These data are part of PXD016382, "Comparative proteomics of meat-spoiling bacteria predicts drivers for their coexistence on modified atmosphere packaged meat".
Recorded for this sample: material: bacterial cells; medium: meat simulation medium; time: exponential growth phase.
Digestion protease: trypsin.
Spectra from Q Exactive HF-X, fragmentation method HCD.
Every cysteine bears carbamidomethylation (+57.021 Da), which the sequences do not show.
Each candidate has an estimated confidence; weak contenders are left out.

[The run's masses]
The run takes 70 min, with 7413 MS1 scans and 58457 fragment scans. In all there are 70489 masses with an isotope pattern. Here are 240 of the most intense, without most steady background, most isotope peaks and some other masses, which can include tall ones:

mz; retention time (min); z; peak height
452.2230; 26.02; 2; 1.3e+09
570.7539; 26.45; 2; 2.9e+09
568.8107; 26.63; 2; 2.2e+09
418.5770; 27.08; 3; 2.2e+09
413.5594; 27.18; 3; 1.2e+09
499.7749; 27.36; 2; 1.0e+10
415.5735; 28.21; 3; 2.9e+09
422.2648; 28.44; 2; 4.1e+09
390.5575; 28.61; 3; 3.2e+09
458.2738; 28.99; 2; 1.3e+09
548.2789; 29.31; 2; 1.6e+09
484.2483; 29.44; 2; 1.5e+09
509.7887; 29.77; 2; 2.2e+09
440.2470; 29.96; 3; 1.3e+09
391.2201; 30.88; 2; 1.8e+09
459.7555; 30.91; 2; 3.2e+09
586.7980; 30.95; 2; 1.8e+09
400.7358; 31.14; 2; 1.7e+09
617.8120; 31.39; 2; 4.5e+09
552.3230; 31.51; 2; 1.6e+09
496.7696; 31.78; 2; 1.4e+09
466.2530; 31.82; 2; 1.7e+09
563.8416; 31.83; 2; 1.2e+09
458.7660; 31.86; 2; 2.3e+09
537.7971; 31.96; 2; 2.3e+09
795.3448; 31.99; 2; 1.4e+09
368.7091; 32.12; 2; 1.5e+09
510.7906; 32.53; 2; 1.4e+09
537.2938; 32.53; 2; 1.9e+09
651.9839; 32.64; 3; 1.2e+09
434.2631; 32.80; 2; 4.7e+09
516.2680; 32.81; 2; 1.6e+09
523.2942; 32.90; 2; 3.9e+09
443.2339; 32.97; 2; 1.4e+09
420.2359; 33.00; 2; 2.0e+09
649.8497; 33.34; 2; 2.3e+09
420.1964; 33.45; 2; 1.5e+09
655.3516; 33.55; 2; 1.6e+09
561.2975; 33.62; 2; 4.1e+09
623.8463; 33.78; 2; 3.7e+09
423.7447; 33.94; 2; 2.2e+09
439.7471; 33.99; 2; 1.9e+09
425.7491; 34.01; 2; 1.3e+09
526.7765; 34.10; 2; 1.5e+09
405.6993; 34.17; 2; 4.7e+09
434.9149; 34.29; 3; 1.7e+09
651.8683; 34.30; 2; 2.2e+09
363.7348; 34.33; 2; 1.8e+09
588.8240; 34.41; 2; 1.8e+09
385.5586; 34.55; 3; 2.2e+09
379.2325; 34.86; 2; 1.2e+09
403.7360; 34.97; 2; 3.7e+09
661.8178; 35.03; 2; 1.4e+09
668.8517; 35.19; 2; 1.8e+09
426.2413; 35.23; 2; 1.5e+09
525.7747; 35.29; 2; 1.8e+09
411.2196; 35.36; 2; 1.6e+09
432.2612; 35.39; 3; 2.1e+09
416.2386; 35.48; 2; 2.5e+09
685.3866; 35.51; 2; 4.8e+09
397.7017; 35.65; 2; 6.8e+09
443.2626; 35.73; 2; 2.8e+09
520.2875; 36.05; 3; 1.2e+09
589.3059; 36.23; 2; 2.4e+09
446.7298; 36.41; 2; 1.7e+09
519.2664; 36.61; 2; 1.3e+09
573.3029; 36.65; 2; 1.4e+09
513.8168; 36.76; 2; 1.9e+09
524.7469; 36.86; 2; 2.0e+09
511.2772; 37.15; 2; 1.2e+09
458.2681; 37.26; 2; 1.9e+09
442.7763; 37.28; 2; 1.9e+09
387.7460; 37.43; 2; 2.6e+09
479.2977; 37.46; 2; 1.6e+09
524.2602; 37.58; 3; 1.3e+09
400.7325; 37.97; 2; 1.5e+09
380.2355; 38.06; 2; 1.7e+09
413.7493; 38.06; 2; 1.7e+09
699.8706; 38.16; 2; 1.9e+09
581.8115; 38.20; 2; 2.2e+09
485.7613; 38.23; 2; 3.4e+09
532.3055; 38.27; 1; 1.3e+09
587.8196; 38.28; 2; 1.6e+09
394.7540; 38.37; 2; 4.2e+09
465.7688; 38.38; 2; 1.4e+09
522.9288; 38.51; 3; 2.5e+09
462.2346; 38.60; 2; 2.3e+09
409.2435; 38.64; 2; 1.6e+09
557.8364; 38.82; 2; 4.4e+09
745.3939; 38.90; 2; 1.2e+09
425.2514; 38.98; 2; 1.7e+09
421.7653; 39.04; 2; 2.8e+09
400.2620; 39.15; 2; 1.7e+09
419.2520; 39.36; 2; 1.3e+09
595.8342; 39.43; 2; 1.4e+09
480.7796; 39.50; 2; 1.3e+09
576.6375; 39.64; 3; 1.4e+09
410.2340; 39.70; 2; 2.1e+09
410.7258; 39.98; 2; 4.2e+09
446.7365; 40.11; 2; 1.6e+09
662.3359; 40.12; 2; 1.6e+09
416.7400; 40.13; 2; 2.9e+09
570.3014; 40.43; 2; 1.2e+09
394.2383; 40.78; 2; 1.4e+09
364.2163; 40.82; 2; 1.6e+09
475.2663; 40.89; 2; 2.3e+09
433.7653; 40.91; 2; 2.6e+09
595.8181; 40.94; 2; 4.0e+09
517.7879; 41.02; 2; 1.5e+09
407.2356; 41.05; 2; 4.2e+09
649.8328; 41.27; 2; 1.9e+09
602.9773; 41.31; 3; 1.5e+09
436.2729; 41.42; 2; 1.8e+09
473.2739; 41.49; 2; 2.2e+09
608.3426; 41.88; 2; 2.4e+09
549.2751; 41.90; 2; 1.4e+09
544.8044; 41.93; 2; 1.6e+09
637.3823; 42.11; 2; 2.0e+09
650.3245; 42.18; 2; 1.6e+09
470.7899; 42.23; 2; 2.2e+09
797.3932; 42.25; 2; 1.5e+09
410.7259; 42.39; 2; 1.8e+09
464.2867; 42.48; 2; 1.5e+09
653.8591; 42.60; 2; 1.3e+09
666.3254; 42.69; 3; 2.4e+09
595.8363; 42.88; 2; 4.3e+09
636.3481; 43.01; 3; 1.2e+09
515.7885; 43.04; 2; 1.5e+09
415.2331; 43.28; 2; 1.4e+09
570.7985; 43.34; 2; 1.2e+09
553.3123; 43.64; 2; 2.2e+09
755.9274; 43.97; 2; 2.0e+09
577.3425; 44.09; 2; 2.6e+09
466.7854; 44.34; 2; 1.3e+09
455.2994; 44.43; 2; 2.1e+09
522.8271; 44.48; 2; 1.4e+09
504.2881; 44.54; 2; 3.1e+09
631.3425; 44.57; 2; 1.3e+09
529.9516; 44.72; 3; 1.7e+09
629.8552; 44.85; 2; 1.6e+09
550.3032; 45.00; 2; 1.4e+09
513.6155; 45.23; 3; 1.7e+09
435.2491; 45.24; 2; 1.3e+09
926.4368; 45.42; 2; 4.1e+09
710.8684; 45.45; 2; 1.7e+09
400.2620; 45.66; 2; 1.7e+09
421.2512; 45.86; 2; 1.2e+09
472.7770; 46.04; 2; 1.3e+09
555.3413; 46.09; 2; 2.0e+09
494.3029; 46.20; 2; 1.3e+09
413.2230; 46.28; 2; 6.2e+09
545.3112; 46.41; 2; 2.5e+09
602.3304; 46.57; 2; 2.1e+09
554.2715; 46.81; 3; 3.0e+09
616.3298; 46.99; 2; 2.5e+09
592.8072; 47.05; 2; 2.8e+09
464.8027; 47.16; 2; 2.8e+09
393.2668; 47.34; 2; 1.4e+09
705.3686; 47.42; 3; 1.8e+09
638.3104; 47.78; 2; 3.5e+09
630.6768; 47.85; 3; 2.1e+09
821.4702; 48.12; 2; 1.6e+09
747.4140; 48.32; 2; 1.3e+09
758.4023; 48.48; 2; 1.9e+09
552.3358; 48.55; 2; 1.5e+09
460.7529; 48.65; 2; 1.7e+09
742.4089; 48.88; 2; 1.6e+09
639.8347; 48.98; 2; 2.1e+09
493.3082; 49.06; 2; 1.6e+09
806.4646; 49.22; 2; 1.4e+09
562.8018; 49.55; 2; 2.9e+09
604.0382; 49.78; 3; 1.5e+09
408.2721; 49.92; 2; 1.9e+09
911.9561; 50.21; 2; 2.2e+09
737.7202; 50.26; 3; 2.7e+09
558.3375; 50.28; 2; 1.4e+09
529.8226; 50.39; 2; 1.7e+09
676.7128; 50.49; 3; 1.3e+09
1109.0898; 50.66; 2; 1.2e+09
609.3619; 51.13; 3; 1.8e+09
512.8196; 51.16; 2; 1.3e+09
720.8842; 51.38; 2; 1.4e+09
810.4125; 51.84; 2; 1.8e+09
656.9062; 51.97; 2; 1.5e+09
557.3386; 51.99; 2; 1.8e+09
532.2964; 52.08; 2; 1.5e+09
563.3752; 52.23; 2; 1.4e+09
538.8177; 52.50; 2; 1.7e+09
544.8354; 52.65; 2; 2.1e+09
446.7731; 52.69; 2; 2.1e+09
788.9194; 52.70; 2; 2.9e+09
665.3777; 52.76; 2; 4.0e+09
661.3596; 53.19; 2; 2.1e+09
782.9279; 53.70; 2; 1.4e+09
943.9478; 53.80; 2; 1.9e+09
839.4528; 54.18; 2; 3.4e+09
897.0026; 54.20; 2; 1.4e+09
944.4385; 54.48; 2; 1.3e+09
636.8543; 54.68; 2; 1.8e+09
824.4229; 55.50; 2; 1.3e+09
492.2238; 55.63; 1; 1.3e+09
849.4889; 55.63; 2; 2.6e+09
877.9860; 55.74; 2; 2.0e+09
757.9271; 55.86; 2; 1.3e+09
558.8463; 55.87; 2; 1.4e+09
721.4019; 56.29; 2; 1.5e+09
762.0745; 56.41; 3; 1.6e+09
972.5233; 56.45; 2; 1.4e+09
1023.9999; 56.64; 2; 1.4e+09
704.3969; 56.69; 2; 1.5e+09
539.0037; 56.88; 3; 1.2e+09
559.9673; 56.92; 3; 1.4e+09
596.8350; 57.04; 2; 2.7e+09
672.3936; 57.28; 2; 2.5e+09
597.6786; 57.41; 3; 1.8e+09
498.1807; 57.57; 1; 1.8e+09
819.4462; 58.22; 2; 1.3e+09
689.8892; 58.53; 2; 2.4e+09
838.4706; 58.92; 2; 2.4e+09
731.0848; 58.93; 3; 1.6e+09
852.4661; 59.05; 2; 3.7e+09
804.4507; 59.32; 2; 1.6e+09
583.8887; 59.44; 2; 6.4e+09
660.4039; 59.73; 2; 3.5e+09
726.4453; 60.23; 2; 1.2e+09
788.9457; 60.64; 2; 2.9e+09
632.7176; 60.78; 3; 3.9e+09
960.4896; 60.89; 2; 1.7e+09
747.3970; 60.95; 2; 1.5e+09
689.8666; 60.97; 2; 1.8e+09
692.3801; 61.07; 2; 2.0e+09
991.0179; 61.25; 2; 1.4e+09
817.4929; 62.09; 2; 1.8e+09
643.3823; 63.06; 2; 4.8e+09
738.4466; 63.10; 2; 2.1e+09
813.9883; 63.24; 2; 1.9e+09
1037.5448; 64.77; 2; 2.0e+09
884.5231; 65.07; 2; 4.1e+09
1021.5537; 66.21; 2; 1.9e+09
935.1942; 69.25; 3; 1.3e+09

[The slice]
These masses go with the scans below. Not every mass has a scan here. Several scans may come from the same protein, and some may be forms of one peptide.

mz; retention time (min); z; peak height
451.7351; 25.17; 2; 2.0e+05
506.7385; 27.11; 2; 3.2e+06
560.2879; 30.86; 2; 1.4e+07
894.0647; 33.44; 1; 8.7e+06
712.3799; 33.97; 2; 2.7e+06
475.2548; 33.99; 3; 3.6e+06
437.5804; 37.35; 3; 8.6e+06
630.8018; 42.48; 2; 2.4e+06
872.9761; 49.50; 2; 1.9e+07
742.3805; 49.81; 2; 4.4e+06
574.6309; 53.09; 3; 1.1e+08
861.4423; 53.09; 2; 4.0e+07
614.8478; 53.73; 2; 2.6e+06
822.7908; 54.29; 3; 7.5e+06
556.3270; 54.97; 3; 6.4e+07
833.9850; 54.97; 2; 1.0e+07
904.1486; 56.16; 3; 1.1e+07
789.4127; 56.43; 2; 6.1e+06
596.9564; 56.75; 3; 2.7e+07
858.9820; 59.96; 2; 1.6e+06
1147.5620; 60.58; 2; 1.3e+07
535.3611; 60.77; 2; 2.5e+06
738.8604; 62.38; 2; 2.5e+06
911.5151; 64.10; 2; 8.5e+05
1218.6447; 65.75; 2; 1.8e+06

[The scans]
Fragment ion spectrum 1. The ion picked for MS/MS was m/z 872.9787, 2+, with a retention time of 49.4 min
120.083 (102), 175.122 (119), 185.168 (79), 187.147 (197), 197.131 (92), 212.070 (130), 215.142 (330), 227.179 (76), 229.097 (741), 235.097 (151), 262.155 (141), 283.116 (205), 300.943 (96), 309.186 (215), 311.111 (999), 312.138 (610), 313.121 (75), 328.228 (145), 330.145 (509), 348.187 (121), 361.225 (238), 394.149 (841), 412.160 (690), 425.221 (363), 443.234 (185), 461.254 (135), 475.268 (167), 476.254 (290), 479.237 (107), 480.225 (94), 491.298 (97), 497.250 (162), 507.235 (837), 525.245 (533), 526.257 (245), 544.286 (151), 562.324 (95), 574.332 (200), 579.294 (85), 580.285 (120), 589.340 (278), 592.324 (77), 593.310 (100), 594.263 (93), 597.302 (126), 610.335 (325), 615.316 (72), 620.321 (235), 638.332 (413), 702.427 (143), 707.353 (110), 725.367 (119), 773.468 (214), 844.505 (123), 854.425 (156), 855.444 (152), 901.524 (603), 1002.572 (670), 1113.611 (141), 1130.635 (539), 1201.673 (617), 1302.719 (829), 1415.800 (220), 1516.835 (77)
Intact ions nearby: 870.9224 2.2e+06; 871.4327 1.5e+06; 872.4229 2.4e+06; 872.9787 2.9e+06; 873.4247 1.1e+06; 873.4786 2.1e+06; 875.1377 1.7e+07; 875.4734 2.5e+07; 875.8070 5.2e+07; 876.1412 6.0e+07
Peak assignments: {"175.122": "y1", "187.147": "internal TL-28", "197.131": "internal TL-18", "212.070": "b2-17", "215.142": "internal TL", "227.179": "internal II", "229.097": "b2", "262.155": "y2", "312.138": "b3-18", "313.121": "b3-17", "330.145": "b3", "361.225": "y3", "425.221": "b4-18", "443.234": "b4", "476.254": "y4", "544.286": "b5", "589.340": "y5", "615.316": "b6", "702.427": "y6", "725.367": "b7-18", "773.468": "y7", "844.505": "y8", "901.524": "y9", "1002.572": "y10", "1113.611": "y11-17", "1130.635": "y11", "1201.673": "y12", "1302.719": "y13", "1415.800": "y14"}
Peptide candidates:
- NNTLTAQTGAAIIDVSR - 99%
Protein: UDP-N-acetylenolpyruvoylglucosamine reductase (murB, A0A2X0PYL0)

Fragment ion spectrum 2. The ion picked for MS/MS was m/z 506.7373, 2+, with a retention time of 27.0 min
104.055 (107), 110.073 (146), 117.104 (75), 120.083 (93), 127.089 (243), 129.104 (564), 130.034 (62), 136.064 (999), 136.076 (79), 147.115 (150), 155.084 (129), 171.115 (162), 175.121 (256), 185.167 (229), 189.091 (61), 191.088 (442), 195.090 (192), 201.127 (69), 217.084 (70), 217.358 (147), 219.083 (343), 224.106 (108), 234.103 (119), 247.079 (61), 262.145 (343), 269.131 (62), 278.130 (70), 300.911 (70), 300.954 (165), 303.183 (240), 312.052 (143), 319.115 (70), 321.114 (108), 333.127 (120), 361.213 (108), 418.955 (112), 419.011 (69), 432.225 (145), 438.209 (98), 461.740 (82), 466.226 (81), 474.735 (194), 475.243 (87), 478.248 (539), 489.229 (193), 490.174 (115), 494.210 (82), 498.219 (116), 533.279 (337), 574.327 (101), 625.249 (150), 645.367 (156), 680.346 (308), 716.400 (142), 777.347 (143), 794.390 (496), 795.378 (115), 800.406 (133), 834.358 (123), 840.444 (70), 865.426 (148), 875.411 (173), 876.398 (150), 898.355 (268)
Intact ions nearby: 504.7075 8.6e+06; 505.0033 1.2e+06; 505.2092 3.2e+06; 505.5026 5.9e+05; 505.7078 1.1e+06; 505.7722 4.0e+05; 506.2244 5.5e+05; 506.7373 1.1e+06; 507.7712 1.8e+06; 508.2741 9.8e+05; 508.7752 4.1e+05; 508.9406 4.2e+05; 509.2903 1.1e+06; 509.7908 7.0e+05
Peak assignments: {"104.055": "imm(M)", "120.083": "imm(F)", "155.084": "b2-64", "175.121": "y1", "191.088": "a2", "219.083": "b2", "303.183": "y2", "333.127": "b3", "432.225": "y3", "474.735": "p-64^2+", "498.219": "p-17^2+", "533.279": "y4", "680.346": "y5", "794.390": "y6", "865.426": "y7"}
Peptide candidates:
- M(+15.99)ANFTEQR - 99%
Protein: UDP-N-acetylenolpyruvoylglucosamine reductase (murB, A0A2X0PYL0)

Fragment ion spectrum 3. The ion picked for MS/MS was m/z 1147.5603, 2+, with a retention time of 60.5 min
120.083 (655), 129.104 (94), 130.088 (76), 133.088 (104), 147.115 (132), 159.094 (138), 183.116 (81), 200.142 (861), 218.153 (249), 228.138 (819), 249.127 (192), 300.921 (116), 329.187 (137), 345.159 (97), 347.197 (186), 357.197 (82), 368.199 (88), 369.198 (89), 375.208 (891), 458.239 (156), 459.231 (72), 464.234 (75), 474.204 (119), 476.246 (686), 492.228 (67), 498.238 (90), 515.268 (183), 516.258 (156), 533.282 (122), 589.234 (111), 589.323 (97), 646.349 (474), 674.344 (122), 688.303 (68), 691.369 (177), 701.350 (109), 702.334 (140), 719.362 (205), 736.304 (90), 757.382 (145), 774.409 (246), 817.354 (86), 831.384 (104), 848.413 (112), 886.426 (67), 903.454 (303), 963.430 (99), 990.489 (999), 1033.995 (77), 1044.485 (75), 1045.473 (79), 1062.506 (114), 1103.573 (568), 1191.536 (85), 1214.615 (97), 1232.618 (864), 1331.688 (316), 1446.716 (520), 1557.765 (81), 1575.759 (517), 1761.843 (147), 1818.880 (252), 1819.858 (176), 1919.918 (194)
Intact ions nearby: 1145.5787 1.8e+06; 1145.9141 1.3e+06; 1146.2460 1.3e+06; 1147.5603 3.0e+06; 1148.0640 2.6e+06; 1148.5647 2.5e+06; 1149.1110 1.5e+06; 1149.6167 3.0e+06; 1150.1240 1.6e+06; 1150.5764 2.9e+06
Peak assignments: {"120.083": "imm(F)", "129.104": "y1-18", "130.088": "y1-17", "147.115": "y1", "159.094": "imm(W)", "200.142": "a2", "218.153": "y2", "228.138": "b2", "249.127": "internal FT", "329.187": "y3-18", "345.159": "internal TGW", "347.197": "y3", "357.197": "b3-18", "375.208": "b3", "459.231": "b4-17", "474.204": "internal TGWE", "476.246": "y4", "492.228": "internal FTGW", "515.268": "b5-18", "533.282": "b5", "589.323": "y5", "646.349": "y6", "691.369": "a6", "701.350": "b6-18", "702.334": "b6-17", "719.362": "b6", "757.382": "y7-17", "774.409": "y7", "831.384": "b7-17", "848.413": "b7", "886.426": "y8-17", "903.454": "y8", "963.430": "b8", "990.489": "y9", "1033.995": "y18^2+", "1044.485": "b9-18", "1045.473": "b9-17", "1062.506": "b9", "1103.573": "y10", "1214.615": "y11-18", "1232.618": "y11", "1331.688": "y12", "1446.716": "y13", "1575.759": "y14", "1761.843": "y15", "1818.880": "b16", "1919.918": "y17"}
Peptide candidates:
- NLFTGWEDVELSEQGIEEAK - 99%
Protein: 2,3-bisphosphoglycerate-dependent phosphoglycerate mutase (gpmA, A0A1D2LKI9)

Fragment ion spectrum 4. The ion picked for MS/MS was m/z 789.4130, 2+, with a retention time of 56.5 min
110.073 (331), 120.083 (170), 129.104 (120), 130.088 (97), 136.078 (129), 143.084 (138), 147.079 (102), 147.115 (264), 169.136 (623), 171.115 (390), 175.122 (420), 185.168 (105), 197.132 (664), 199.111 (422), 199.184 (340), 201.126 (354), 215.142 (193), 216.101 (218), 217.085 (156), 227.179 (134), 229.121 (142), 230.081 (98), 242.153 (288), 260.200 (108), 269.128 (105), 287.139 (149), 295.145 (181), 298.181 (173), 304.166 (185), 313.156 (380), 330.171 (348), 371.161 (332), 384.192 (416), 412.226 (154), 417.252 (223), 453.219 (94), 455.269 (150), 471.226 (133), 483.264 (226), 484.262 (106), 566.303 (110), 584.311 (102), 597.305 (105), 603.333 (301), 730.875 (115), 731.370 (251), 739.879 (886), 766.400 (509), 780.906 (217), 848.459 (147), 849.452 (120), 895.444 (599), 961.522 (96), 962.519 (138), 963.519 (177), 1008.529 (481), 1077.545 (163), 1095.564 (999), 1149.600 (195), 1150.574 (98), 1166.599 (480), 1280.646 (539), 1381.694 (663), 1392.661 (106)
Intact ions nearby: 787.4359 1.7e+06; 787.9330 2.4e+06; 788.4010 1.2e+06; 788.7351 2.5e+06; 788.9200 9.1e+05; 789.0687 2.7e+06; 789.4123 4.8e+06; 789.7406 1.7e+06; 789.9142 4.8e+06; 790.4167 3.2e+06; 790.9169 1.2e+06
Peak assignments: {"136.078": "imm(Y)", "169.136": "a2", "171.115": "internal PT-28", "175.122": "y1", "197.132": "b2", "199.111": "internal PT", "201.126": "internal SL", "216.101": "internal TN", "287.139": "y2-17", "295.145": "internal PTN-18", "298.181": "b3", "304.166": "y2", "313.156": "internal PTN", "330.171": "internal SLE", "384.192": "internal PTNA", "412.226": "b4", "417.252": "y3", "455.269": "a5", "471.226": "internal PTNAS", "483.264": "b5", "584.311": "internal PTNASL", "603.333": "y4", "730.875": "y12-18^2+", "731.370": "y12-17^2+", "739.879": "y12^2+", "766.400": "y5", "780.906": "p-17^2+", "895.444": "y6", "1008.529": "y7", "1077.545": "y8-18", "1095.564": "y8", "1166.599": "y9", "1280.646": "y10", "1381.694": "y11"}
Peptide candidates:
- VPTNASLEYWLER - 99%
Protein: Hydroquinone-specific extradiol dioxygenase (mhqA, A0A2X0RZK8)

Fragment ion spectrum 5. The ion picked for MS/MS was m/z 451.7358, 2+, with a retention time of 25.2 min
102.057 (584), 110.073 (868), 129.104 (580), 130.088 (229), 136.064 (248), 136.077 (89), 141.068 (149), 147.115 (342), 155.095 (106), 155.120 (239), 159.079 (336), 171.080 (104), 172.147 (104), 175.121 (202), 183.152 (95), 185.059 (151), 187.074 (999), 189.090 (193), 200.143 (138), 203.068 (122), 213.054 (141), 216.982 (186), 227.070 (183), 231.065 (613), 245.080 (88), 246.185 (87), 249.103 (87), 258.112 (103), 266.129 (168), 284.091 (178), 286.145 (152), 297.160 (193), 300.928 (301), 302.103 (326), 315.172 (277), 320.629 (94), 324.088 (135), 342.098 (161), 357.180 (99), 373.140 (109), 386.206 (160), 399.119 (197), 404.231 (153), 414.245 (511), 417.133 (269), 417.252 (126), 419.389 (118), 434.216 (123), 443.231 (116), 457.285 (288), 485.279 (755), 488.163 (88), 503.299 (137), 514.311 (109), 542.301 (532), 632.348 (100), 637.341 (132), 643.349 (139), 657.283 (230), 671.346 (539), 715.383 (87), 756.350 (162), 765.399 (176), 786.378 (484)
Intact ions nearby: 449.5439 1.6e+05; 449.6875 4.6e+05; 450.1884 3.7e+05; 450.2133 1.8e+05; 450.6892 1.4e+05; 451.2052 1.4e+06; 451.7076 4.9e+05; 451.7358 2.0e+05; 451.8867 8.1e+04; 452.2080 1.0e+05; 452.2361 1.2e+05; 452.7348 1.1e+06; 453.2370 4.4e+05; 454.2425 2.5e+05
Peak assignments: {"110.073": "imm(H)", "129.104": "y1-18", "130.088": "y1-17", "136.077": "imm(Y)", "147.115": "y1", "246.185": "y2", "249.103": "b2-17", "266.129": "b2", "320.629": "b5-17^2+", "637.341": "y5", "657.283": "b5", "756.350": "b6", "765.399": "y6"}
Peptide candidates:
- HQNYNVK - 45%
Protein: UDP-N-acetylenolpyruvoylglucosamine reductase (murB, A0A2X0PYL0), if the peptide is right

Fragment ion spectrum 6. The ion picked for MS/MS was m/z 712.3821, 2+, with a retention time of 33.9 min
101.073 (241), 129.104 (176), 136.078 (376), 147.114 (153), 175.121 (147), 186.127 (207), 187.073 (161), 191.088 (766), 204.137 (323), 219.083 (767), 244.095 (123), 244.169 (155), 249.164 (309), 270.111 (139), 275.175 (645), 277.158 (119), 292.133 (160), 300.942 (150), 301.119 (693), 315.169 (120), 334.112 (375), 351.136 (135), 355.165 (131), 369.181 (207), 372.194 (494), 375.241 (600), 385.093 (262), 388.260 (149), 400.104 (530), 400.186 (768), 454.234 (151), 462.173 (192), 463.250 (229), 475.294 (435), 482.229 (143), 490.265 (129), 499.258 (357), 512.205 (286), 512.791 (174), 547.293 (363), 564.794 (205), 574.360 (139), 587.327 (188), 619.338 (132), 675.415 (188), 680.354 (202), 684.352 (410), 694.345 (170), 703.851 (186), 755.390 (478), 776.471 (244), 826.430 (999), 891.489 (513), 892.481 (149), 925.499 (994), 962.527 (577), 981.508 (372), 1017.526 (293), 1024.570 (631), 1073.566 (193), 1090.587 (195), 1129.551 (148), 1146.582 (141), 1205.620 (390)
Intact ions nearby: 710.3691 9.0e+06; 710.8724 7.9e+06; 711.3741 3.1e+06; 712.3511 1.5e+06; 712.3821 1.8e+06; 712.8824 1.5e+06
Peak assignments: {"175.121": "y1", "187.073": "b2", "301.119": "b3", "372.194": "a4", "375.241": "y3", "400.186": "b4", "463.250": "y9^2+", "482.229": "b5-17", "490.265": "y4", "499.258": "b5", "512.791": "y10^2+", "547.293": "y5", "619.338": "y12^2+", "684.352": "y6", "755.390": "y7", "826.430": "y8", "925.499": "y9", "1024.570": "y10"}
Peptide candidates:
- GENVVVAAHGN(+0.98)SLR - 99%
Protein: 2,3-bisphosphoglycerate-dependent phosphoglycerate mutase (gpmA, A0A1D2LKI9)

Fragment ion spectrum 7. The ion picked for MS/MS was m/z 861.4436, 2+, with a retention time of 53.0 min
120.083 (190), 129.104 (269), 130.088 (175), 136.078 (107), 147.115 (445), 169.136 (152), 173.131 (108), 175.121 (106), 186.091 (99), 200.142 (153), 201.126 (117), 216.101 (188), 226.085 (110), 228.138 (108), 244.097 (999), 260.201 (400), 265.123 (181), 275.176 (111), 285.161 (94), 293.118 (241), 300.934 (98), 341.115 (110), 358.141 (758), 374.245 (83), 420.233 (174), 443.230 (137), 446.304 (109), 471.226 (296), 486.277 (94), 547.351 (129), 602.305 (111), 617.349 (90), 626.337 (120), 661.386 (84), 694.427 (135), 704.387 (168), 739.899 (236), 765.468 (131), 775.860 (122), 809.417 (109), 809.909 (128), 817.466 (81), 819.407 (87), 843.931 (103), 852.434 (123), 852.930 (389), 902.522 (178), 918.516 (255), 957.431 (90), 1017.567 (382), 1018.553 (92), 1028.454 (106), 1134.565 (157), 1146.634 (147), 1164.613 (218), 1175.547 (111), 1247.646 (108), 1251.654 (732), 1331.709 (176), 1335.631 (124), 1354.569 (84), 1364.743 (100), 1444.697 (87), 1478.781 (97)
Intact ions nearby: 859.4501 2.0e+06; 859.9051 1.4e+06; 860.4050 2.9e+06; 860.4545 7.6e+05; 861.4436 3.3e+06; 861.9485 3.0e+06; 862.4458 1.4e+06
Peak assignments: {"120.083": "imm(F)", "129.104": "y1-18", "130.088": "y1-17", "147.115": "y1", "173.131": "internal IS-28", "200.142": "internal NI-28", "201.126": "internal IS", "216.101": "a2", "226.085": "b2-18", "228.138": "internal NI", "244.097": "b2", "260.201": "y2", "341.115": "b3-17", "358.141": "b3", "443.230": "a4", "446.304": "y4", "471.226": "b4", "547.351": "y5", "626.337": "y11^2+", "694.427": "y6", "739.899": "y13^2+", "765.468": "y7", "852.434": "p-18^2+", "852.930": "p-17^2+", "902.522": "y8", "957.431": "b8", "1028.454": "b9", "1164.613": "y10", "1251.654": "y11", "1364.743": "y12", "1478.781": "y13"}
Peptide candidates:
- NENISFDHAFTSVLK - 99%
Protein: 2,3-bisphosphoglycerate-dependent phosphoglycerate mutase (gpmA, A0A1D2LKI9)
Likely interfering peptide: EYVGQEVTLSGWVQK [z=2] - y2 275.176, b2 293.118, y3 374.245, y5 617.349, y6 704.387, y7 817.466, y8 918.516, y10 1146.634, y12 1331.709

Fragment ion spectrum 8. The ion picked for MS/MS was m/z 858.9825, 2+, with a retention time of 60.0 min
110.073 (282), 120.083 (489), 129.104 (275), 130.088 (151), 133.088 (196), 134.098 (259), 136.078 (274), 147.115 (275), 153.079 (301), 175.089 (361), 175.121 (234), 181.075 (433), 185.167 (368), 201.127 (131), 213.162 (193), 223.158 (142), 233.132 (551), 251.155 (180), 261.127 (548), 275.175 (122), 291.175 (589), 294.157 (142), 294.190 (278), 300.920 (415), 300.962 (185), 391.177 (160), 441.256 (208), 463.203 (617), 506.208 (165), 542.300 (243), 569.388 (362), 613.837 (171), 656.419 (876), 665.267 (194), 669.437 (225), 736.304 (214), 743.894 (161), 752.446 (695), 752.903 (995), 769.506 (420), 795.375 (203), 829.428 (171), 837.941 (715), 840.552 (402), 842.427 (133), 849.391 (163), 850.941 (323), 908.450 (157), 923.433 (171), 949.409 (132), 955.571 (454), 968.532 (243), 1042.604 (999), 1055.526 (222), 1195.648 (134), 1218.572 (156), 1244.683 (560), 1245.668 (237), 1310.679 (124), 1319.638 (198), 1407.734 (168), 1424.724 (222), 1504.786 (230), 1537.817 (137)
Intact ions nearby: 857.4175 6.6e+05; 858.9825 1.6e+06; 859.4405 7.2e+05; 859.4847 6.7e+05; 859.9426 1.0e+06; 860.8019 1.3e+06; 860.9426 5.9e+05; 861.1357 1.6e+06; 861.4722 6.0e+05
Peak assignments: {"136.078": "imm(Y)", "175.121": "y1", "185.167": "a2", "213.162": "b2", "463.203": "internal PYW(+15.99)", "569.388": "y5", "613.837": "y11-18^2+", "656.419": "y6", "665.267": "internal PYW(+15.99)SD", "736.304": "internal PYW(+15.99)SDA", "743.894": "y13-18^2+", "752.903": "y13^2+", "769.506": "y7", "955.571": "y9", "1042.604": "y10", "1244.683": "y11", "1407.734": "y12", "1504.786": "y13"}
Peptide candidates:
- VLPYW(+15.99)SDAISPALLR - 90%
Protein: 2,3-bisphosphoglycerate-dependent phosphoglycerate mutase (gpmA, A0A1D2LKI9)

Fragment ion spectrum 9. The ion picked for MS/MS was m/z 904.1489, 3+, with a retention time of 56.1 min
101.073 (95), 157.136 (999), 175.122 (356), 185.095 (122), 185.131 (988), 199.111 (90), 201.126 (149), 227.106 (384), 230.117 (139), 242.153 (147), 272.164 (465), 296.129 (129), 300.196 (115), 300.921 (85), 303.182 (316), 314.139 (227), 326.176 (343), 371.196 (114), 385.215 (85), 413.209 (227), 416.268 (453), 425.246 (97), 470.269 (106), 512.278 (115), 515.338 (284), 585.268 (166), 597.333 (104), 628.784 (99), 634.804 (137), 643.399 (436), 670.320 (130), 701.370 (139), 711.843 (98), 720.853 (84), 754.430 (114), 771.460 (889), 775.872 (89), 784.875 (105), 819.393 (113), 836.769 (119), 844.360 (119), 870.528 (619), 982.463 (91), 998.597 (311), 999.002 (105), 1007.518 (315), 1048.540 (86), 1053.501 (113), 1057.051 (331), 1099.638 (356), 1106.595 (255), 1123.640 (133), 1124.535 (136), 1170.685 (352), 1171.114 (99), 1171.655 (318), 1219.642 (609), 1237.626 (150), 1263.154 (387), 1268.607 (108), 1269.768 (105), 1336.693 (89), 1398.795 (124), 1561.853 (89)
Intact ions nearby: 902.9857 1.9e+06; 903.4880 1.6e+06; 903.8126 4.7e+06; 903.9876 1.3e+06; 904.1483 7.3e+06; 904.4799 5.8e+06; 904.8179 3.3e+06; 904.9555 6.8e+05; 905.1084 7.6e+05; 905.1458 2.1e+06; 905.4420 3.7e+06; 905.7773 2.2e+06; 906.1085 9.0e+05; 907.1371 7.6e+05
Peak assignments: -
Peptide candidates: no confident match

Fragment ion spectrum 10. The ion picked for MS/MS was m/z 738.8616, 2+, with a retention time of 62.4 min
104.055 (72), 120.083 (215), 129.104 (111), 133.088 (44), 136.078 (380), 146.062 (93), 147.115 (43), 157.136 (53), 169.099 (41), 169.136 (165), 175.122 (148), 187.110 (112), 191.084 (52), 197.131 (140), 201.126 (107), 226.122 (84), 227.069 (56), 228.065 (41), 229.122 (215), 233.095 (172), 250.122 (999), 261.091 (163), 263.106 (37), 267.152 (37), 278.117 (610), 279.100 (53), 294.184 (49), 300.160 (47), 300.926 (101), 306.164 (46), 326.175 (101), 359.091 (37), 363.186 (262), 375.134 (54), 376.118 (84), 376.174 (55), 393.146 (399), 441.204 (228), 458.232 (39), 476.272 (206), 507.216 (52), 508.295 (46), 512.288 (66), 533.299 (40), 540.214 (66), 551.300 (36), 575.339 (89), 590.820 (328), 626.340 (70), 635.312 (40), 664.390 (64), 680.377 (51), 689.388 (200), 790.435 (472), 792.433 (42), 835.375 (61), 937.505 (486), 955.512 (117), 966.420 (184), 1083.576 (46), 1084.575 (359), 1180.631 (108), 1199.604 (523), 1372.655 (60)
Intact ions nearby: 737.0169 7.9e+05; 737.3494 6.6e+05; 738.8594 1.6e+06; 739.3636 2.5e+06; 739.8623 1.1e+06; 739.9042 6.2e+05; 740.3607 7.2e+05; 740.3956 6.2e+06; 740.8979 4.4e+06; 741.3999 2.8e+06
Peak assignments: {"104.055": "imm(M)", "120.083": "imm(F)", "136.078": "imm(Y)", "175.122": "y1", "250.122": "a2", "261.091": "b2-17", "263.106": "internal DF", "278.117": "b2", "279.100": "internal YD", "306.164": "y2", "363.186": "y3", "375.134": "b3-18", "376.118": "b3-17", "393.146": "b3", "476.272": "y4", "540.214": "b4", "575.339": "y5", "689.388": "y6", "790.435": "y7", "937.505": "y8", "1084.575": "y9", "1199.604": "y10"}
Peptide candidates:
- NYDFFTNVLGMR - 99%
Protein: Hydroquinone-specific extradiol dioxygenase (mhqA, A0A2X0RZK8)

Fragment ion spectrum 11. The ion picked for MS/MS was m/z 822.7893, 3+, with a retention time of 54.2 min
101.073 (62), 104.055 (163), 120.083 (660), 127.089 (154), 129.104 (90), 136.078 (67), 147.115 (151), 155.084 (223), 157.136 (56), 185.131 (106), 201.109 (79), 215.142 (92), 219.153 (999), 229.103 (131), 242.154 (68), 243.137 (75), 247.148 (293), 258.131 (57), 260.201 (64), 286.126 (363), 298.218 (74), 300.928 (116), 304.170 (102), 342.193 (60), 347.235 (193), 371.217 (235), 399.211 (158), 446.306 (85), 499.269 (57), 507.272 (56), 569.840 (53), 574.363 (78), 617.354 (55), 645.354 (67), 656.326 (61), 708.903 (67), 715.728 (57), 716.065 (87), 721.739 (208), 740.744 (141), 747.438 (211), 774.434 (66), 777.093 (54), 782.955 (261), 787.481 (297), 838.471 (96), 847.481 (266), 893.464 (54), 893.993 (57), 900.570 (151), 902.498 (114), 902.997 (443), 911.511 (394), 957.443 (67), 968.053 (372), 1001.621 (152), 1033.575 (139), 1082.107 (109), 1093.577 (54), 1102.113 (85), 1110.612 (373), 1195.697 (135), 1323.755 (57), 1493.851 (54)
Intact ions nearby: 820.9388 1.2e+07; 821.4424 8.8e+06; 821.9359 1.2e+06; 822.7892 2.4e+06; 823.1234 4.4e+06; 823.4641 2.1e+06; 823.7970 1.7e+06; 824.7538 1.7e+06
Peak assignments: {"101.073": "imm(Q)", "104.055": "imm(M)", "120.083": "imm(F)", "127.089": "internal GP-28", "129.104": "y1-18", "147.115": "y1", "155.084": "internal GP", "201.109": "internal PM-28", "215.142": "y4-17^2+", "219.153": "a2", "229.103": "internal PM", "242.154": "internal IQ", "247.148": "b2", "260.201": "y2", "286.126": "internal GPM", "304.170": "b3", "342.193": "internal PMI", "347.235": "y3", "399.211": "internal GPMI", "446.306": "y4", "569.840": "y11^2+", "574.363": "y5", "617.354": "a6", "645.354": "b6", "721.739": "y21^3+", "740.744": "y22^3+", "747.438": "y15^2+", "782.955": "y16^2+", "787.481": "y8", "838.471": "y17-18^2+", "847.481": "y17^2+", "900.570": "y9", "902.498": "y18-18^2+", "902.997": "y18-17^2+", "911.511": "y18^2+", "968.053": "y19^2+", "1001.621": "y10", "1033.575": "y20^2+", "1082.107": "y21^2+", "1110.612": "y22^2+", "1195.697": "y12", "1323.755": "y13"}
Peptide candidates:
- FVGPMIQEAGLQGHTIGGVQVSLK - 99%
Protein: UDP-N-acetylenolpyruvoylglucosamine reductase (murB, A0A2X0PYL0)

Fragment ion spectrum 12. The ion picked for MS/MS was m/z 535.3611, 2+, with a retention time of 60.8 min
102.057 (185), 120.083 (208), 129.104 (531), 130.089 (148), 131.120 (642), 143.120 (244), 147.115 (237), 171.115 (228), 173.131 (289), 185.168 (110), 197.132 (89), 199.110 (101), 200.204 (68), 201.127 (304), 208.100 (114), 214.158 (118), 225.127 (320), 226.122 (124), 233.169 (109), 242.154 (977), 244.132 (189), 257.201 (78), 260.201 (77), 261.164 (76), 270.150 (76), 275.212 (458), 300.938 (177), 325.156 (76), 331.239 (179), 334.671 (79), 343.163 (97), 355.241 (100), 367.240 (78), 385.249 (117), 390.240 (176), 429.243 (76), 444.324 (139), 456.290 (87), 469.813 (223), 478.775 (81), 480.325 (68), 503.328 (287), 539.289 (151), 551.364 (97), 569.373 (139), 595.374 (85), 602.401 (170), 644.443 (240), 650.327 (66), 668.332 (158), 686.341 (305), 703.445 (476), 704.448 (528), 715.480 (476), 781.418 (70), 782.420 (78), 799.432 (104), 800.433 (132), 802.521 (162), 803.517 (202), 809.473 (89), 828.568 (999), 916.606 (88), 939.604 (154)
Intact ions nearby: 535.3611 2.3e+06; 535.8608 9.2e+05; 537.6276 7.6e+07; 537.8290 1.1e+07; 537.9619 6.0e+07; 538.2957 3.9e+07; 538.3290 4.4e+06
Peak assignments: {"129.104": "y1-18", "130.089": "y1-17", "147.115": "y1", "214.158": "a2", "225.127": "b2-17", "242.154": "b2", "260.201": "y2", "331.239": "y3", "355.241": "b3", "385.249": "internal LASL", "444.324": "y4", "469.813": "y9-18^2+", "644.443": "y6", "715.480": "y7", "828.568": "y8", "939.604": "y9-17"}
Peptide candidates:
- LQLASLLALK - 99%
Protein: ABC transporter ATP-binding protein (CNY62_06685, A0A291BY22)

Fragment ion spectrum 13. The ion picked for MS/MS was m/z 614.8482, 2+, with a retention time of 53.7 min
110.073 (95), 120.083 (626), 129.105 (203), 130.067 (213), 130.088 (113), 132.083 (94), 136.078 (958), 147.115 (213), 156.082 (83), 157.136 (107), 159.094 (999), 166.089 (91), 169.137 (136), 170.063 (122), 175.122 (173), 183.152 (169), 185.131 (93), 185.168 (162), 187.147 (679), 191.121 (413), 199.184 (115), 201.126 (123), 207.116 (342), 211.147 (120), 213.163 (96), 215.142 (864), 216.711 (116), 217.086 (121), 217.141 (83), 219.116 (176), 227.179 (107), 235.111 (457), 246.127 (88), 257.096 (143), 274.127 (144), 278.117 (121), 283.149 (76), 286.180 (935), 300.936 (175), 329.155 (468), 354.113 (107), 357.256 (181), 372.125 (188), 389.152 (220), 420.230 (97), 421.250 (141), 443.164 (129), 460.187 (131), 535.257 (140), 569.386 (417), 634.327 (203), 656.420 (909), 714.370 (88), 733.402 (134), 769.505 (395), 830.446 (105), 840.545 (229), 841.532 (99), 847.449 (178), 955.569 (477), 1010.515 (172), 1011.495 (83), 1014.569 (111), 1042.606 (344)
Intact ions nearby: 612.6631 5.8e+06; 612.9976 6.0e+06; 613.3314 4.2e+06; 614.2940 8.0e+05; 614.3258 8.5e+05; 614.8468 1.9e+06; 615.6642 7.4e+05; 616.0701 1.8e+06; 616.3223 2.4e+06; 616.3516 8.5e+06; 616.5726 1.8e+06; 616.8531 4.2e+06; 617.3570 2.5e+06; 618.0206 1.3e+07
Relative to scan 8, this peptide measures about 488.27 Da lighter. The peaks in common include that scan's y1, y5, y6, y7, y9 and y10.
Peak assignments: {"159.094": "imm(W)", "175.122": "y1", "246.127": "a2", "389.152": "b3", "460.187": "b4", "569.386": "y5", "656.420": "y6", "769.505": "y7", "840.545": "y8", "955.569": "y9", "1042.606": "y10"}
Peptide candidates:
- WSDAISPALLR - 99%
Protein: 2,3-bisphosphoglycerate-dependent phosphoglycerate mutase (gpmA, A0A1D2LKI9)

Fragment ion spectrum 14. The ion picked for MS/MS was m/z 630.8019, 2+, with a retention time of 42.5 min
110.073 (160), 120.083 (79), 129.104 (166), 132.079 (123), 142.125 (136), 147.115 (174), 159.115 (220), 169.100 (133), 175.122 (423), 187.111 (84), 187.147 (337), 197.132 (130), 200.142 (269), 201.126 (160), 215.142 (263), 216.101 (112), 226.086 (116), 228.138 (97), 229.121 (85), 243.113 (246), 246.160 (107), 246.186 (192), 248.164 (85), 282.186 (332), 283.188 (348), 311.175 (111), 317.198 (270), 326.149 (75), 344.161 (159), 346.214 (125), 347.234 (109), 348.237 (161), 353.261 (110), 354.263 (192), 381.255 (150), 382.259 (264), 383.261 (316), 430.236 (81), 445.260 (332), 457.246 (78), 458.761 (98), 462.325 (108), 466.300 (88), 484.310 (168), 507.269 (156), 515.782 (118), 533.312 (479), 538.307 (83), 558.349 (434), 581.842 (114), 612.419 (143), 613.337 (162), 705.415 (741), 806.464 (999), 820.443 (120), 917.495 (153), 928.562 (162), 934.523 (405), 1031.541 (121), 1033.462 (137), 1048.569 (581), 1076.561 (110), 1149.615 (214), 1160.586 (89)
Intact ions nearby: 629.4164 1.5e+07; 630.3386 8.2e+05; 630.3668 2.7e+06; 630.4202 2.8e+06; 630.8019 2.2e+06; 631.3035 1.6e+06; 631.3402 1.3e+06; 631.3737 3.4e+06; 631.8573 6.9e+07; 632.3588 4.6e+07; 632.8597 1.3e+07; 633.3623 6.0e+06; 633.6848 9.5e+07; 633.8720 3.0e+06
Peak assignments: {"120.083": "imm(F)", "147.115": "y1", "200.142": "a2", "228.138": "b2", "1033.462": "y9"}
Peptide candidates:
- NLDFSYTSGEK - 60%
Protein: ABC transporter ATP-binding protein (CNY62_06685, A0A291BY22), if the peptide is right

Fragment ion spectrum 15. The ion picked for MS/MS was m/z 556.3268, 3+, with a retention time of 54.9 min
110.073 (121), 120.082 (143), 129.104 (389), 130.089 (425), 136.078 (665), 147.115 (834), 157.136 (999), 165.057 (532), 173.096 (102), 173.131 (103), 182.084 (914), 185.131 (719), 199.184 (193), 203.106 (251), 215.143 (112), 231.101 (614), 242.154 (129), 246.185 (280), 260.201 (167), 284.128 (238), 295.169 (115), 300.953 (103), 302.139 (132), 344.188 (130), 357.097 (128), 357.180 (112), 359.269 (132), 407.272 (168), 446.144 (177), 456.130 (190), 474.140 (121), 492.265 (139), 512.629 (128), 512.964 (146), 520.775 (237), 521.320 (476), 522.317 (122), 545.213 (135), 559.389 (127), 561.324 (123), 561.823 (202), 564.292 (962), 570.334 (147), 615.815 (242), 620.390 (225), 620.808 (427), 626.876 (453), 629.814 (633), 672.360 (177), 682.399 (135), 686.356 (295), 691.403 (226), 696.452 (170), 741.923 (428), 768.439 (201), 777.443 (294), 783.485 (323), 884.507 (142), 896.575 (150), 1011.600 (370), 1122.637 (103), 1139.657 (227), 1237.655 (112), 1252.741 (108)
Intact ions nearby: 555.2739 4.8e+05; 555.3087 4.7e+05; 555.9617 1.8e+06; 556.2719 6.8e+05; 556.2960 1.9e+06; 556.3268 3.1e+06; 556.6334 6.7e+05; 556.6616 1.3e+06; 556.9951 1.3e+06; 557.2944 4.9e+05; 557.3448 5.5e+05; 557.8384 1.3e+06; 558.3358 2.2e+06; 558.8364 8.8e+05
Peak assignments: {"110.073": "imm(H)", "129.104": "y1-18", "130.089": "y1-17", "147.115": "y1", "157.136": "a2", "185.131": "b2", "246.185": "y2", "284.128": "internal ATE-18", "302.139": "internal ATE", "344.188": "internal TEL", "357.180": "internal LQD", "359.269": "y3", "559.389": "y5", "561.324": "y10-18^2+", "561.823": "y10-17^2+", "570.334": "y10^2+", "626.876": "y11^2+", "682.399": "y12-18^2+", "691.403": "y12^2+", "696.452": "y6", "741.923": "y13^2+", "768.439": "y14-18^2+", "777.443": "y14^2+", "783.485": "y7", "896.575": "y8", "1011.600": "y9", "1122.637": "y10-17", "1139.657": "y10", "1252.741": "y11"}
Peptide candidates:
- IATELQDLSHSLLVK - 99%
Protein: UDP-N-acetylenolpyruvoylglucosamine reductase (murB, A0A2X0PYL0)

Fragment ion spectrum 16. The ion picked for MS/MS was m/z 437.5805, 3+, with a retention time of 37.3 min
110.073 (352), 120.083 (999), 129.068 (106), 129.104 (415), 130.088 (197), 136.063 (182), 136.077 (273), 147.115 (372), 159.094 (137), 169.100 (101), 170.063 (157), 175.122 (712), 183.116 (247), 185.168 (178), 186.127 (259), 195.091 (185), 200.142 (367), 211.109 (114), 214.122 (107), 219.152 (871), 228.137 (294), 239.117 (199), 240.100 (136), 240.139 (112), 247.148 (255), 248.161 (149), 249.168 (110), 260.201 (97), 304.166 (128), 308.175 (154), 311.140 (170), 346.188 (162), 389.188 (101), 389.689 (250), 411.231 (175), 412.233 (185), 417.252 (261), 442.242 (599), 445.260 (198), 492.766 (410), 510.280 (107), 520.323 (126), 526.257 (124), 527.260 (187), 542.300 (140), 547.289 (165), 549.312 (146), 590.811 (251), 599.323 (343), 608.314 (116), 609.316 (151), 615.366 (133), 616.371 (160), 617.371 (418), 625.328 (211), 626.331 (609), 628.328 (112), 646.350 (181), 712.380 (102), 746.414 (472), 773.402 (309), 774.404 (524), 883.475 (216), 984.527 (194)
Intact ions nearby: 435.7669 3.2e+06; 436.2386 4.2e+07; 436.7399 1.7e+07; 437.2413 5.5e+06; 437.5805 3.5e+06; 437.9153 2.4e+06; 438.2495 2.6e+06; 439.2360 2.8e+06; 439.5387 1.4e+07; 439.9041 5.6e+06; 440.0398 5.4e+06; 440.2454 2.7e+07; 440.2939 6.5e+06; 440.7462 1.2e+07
Peak assignments: {"110.073": "imm(H)", "175.122": "y1", "200.142": "a2", "211.109": "b2-17", "228.137": "b2", "304.166": "y2", "411.231": "b4-17", "417.252": "y3", "442.242": "y7^2+", "492.766": "y8^2+", "542.300": "y9^2+", "590.811": "y10-17^2+", "599.323": "y10^2+", "617.371": "y5", "746.414": "y6", "883.475": "y7", "984.527": "y8"}
Peptide candidates:
- LNVTHESIIER - 99%
Protein: Hydroquinone-specific extradiol dioxygenase (mhqA, A0A2X0RZK8)

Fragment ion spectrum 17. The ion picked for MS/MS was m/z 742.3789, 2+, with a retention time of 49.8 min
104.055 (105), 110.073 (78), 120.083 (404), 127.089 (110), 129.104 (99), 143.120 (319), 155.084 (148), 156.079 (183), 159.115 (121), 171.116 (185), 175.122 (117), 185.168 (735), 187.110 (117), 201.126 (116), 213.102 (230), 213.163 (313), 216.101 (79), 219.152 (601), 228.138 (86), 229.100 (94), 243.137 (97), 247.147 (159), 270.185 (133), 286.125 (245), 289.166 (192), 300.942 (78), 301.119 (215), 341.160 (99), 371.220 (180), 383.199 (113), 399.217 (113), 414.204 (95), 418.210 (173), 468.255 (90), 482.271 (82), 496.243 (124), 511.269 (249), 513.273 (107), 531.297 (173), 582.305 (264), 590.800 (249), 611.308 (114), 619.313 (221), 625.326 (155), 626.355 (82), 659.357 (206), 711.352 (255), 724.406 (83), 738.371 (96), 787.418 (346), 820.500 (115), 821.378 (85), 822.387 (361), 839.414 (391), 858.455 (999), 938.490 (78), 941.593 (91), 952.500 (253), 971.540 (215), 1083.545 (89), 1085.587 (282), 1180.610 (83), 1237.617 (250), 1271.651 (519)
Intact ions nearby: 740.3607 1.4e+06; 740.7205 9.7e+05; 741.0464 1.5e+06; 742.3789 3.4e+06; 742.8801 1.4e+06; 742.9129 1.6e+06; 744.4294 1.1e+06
Against scan 11, the neutral mass is about 982.60 Da lighter. Recurring here: scan 11's b2. Shifted by that mass, divided by the ion's charge: scan 11's y13 to 341.160 (y3 here), y21^2+ to 590.800 (y11^2+ here), y22^2+ to 619.313 (y12^2+ here).
Peak assignments: {"104.055": "imm(M)", "110.073": "imm(H)", "120.083": "imm(F)", "156.079": "y1", "213.102": "y2", "219.152": "a2", "247.147": "b2", "286.125": "internal GPM", "341.160": "y3", "511.269": "y5", "582.305": "y6", "590.800": "y11^2+", "619.313": "y12^2+", "711.352": "y7", "822.387": "y8-17", "839.414": "y8", "952.500": "y9", "1083.545": "y10", "1237.617": "y12", "1271.651": "b12"}
Peptide candidates:
- FVGPMIQEAGLQGH - 99%
Protein: UDP-N-acetylenolpyruvoylglucosamine reductase (murB, A0A2X0PYL0)

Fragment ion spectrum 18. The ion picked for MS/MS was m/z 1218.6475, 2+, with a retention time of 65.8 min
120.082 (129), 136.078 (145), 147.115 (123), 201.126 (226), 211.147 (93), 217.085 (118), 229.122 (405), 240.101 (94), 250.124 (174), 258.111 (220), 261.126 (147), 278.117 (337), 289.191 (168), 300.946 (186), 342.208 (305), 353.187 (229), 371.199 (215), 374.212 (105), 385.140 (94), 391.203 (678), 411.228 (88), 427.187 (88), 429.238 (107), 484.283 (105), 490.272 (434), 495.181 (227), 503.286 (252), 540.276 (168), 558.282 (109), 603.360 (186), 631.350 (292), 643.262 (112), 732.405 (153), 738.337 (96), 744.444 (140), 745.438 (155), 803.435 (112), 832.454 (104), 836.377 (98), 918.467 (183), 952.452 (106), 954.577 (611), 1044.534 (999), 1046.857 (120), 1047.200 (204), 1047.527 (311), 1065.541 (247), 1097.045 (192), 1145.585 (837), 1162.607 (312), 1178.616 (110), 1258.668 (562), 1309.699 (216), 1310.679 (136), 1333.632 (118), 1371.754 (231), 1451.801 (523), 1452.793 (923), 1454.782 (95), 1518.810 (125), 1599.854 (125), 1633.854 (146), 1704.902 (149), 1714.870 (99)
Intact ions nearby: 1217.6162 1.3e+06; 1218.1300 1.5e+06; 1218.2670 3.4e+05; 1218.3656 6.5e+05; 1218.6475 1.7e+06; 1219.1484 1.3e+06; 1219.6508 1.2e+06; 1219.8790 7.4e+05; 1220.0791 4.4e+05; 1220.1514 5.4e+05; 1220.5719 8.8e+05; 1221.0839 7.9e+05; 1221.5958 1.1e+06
Peak assignments: {"120.082": "imm(F)", "136.078": "imm(Y)", "147.115": "y1", "201.126": "y2-17", "250.124": "a2", "278.117": "b2", "289.191": "y3", "342.208": "internal VLE", "391.203": "b3", "490.272": "b4", "603.360": "b5", "643.262": "internal PDAEET", "732.405": "b6", "803.435": "b7", "832.454": "y8", "918.467": "b8", "1044.534": "y10", "1047.527": "b9-18", "1065.541": "b9", "1145.585": "y11", "1178.616": "b10", "1258.668": "y12", "1371.754": "y13", "1633.854": "y15", "1704.902": "y16"}
Peptide candidates:
- NYIVLEADFLLTPDAEETIAAK - 99%
Protein: UDP-N-acetylenolpyruvoylglucosamine reductase (murB, A0A2X0PYL0)

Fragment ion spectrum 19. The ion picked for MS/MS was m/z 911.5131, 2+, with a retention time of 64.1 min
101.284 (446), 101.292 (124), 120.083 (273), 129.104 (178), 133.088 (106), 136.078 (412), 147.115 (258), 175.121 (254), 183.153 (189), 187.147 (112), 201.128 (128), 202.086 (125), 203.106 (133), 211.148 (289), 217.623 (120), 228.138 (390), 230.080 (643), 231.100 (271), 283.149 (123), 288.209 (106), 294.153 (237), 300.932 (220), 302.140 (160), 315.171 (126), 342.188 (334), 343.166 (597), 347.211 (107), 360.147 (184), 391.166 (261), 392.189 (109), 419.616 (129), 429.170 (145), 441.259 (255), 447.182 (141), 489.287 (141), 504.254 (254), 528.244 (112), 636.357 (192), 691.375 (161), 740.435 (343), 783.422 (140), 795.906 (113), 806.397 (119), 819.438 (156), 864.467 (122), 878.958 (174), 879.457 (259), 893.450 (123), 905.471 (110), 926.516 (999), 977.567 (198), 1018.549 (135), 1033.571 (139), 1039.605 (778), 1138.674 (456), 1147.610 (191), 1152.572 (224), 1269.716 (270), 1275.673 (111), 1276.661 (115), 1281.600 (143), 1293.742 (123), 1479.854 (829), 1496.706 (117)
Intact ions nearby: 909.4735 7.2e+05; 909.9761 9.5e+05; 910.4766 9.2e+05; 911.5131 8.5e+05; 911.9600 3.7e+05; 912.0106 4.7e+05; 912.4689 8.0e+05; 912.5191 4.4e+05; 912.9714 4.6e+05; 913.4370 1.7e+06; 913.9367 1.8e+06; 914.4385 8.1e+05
Peak assignments: {"175.121": "y1", "202.086": "a2", "230.080": "b2", "288.209": "y2", "315.171": "a3", "342.188": "internal PLM", "343.166": "b3", "441.259": "internal PLMV", "740.435": "y14^2+", "783.422": "b7", "926.516": "y9", "1039.605": "y10", "1138.674": "y11", "1269.716": "y12", "1479.854": "y14"}
Peptide candidates:
- NDIPLMVLGNGSN(-17.03)LIIR - 20%
- NDIPLMVLGN(-17.03)GSNLIIR - 20%
Protein: UDP-N-acetylenolpyruvoylglucosamine reductase (murB, A0A2X0PYL0), if the peptide is right

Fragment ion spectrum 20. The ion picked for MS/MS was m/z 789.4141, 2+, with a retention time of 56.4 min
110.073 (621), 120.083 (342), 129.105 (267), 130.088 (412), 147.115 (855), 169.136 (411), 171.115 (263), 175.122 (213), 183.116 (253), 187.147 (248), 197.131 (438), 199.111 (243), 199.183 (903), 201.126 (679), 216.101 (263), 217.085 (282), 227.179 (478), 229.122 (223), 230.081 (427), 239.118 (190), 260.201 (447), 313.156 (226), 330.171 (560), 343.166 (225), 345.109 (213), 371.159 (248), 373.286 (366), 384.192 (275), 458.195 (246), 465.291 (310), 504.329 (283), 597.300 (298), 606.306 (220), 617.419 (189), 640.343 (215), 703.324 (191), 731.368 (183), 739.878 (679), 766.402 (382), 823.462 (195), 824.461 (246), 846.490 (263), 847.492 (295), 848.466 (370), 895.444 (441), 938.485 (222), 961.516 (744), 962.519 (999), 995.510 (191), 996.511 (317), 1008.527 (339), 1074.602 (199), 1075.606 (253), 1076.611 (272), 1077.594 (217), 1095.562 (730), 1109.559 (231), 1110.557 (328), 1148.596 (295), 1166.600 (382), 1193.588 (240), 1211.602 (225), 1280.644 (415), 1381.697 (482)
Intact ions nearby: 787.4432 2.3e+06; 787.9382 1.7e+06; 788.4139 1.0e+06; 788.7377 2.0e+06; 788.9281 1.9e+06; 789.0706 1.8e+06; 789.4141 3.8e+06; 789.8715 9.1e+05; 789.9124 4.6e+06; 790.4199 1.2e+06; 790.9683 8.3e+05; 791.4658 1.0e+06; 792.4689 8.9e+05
The same precursor as scan 4 and at about the same time. Shared peaks include scan 4's y5, y6, y7, y8, y9, y10, y11 and y12^2+.
Peak assignments: {"169.136": "a2", "175.122": "y1", "197.131": "b2", "313.156": "internal PTN", "330.171": "internal SLE", "384.192": "internal PTNA", "731.368": "y12-17^2+", "739.878": "y12^2+", "766.402": "y5", "895.444": "y6", "1008.527": "y7", "1095.562": "y8", "1148.596": "y9-18", "1166.600": "y9", "1280.644": "y10", "1381.697": "y11"}
Peptide candidates:
- VPTNASLEYWLER - 99%
Protein: Hydroquinone-specific extradiol dioxygenase (mhqA, A0A2X0RZK8)

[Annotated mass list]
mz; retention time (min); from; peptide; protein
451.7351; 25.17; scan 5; HQNYNVK (only a guess); murB, if the peptide is right
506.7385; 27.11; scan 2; M(+15.99)ANFTEQR; murB
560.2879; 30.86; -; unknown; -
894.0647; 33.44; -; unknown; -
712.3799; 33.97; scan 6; GENVVVAAHGN(+0.98)SLR; gpmA
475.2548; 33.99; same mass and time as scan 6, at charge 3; GENVVVAAHGN(+0.98)SLR; gpmA
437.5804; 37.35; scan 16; LNVTHESIIER; mhqA
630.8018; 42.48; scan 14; NLDFSYTSGEK (uncertain); ABC transporter ATP-binding protein (A0A291BY22), if the peptide is right
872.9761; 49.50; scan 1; NNTLTAQTGAAIIDVSR; murB
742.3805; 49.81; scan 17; FVGPMIQEAGLQGH; murB
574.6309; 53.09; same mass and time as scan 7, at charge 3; NENISFDHAFTSVLK; gpmA
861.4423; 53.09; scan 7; NENISFDHAFTSVLK; gpmA
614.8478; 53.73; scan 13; WSDAISPALLR; gpmA
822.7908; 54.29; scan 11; FVGPMIQEAGLQGHTIGGVQVSLK; murB
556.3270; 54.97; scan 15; IATELQDLSHSLLVK; murB
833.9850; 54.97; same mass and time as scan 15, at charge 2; IATELQDLSHSLLVK; murB
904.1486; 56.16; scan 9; unknown; -
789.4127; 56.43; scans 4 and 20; VPTNASLEYWLER; mhqA
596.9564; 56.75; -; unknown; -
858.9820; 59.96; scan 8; VLPYW(+15.99)SDAISPALLR; gpmA
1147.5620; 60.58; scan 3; NLFTGWEDVELSEQGIEEAK; gpmA
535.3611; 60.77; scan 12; LQLASLLALK; ABC transporter ATP-binding protein (A0A291BY22)
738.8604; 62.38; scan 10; NYDFFTNVLGMR; mhqA
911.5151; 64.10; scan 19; NDIPLMVLGNGSN(-17.03)LIIR (only a guess); murB, if the peptide is right
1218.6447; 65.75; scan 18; NYIVLEADFLLTPDAEETIAAK; murB

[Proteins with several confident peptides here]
- Scans 1, 2, 11, 15, 17 and 18: 6 peptides of UDP-N-acetylenolpyruvoylglucosamine reductase (murB, A0A2X0PYL0). These scans cover residues 5-19, 95-111, 185-214 and 236-259 of its 307 residues. Scans 5 and 19 may belong here too.
- Scans 3, 6, 7, 8 and 13: 5 peptides of 2,3-bisphosphoglycerate-dependent phosphoglycerate mutase (gpmA, A0A1D2LKI9). These scans cover residues 17-36, 44-58 and 158-186 of its 228 residues.
- Scans 4, 10, 16 and 20: 3 peptides of Hydroquinone-specific extradiol dioxygenase (mhqA, A0A2X0RZK8). These scans cover residues 20-31, 85-97 and 101-111 of its 325 residues.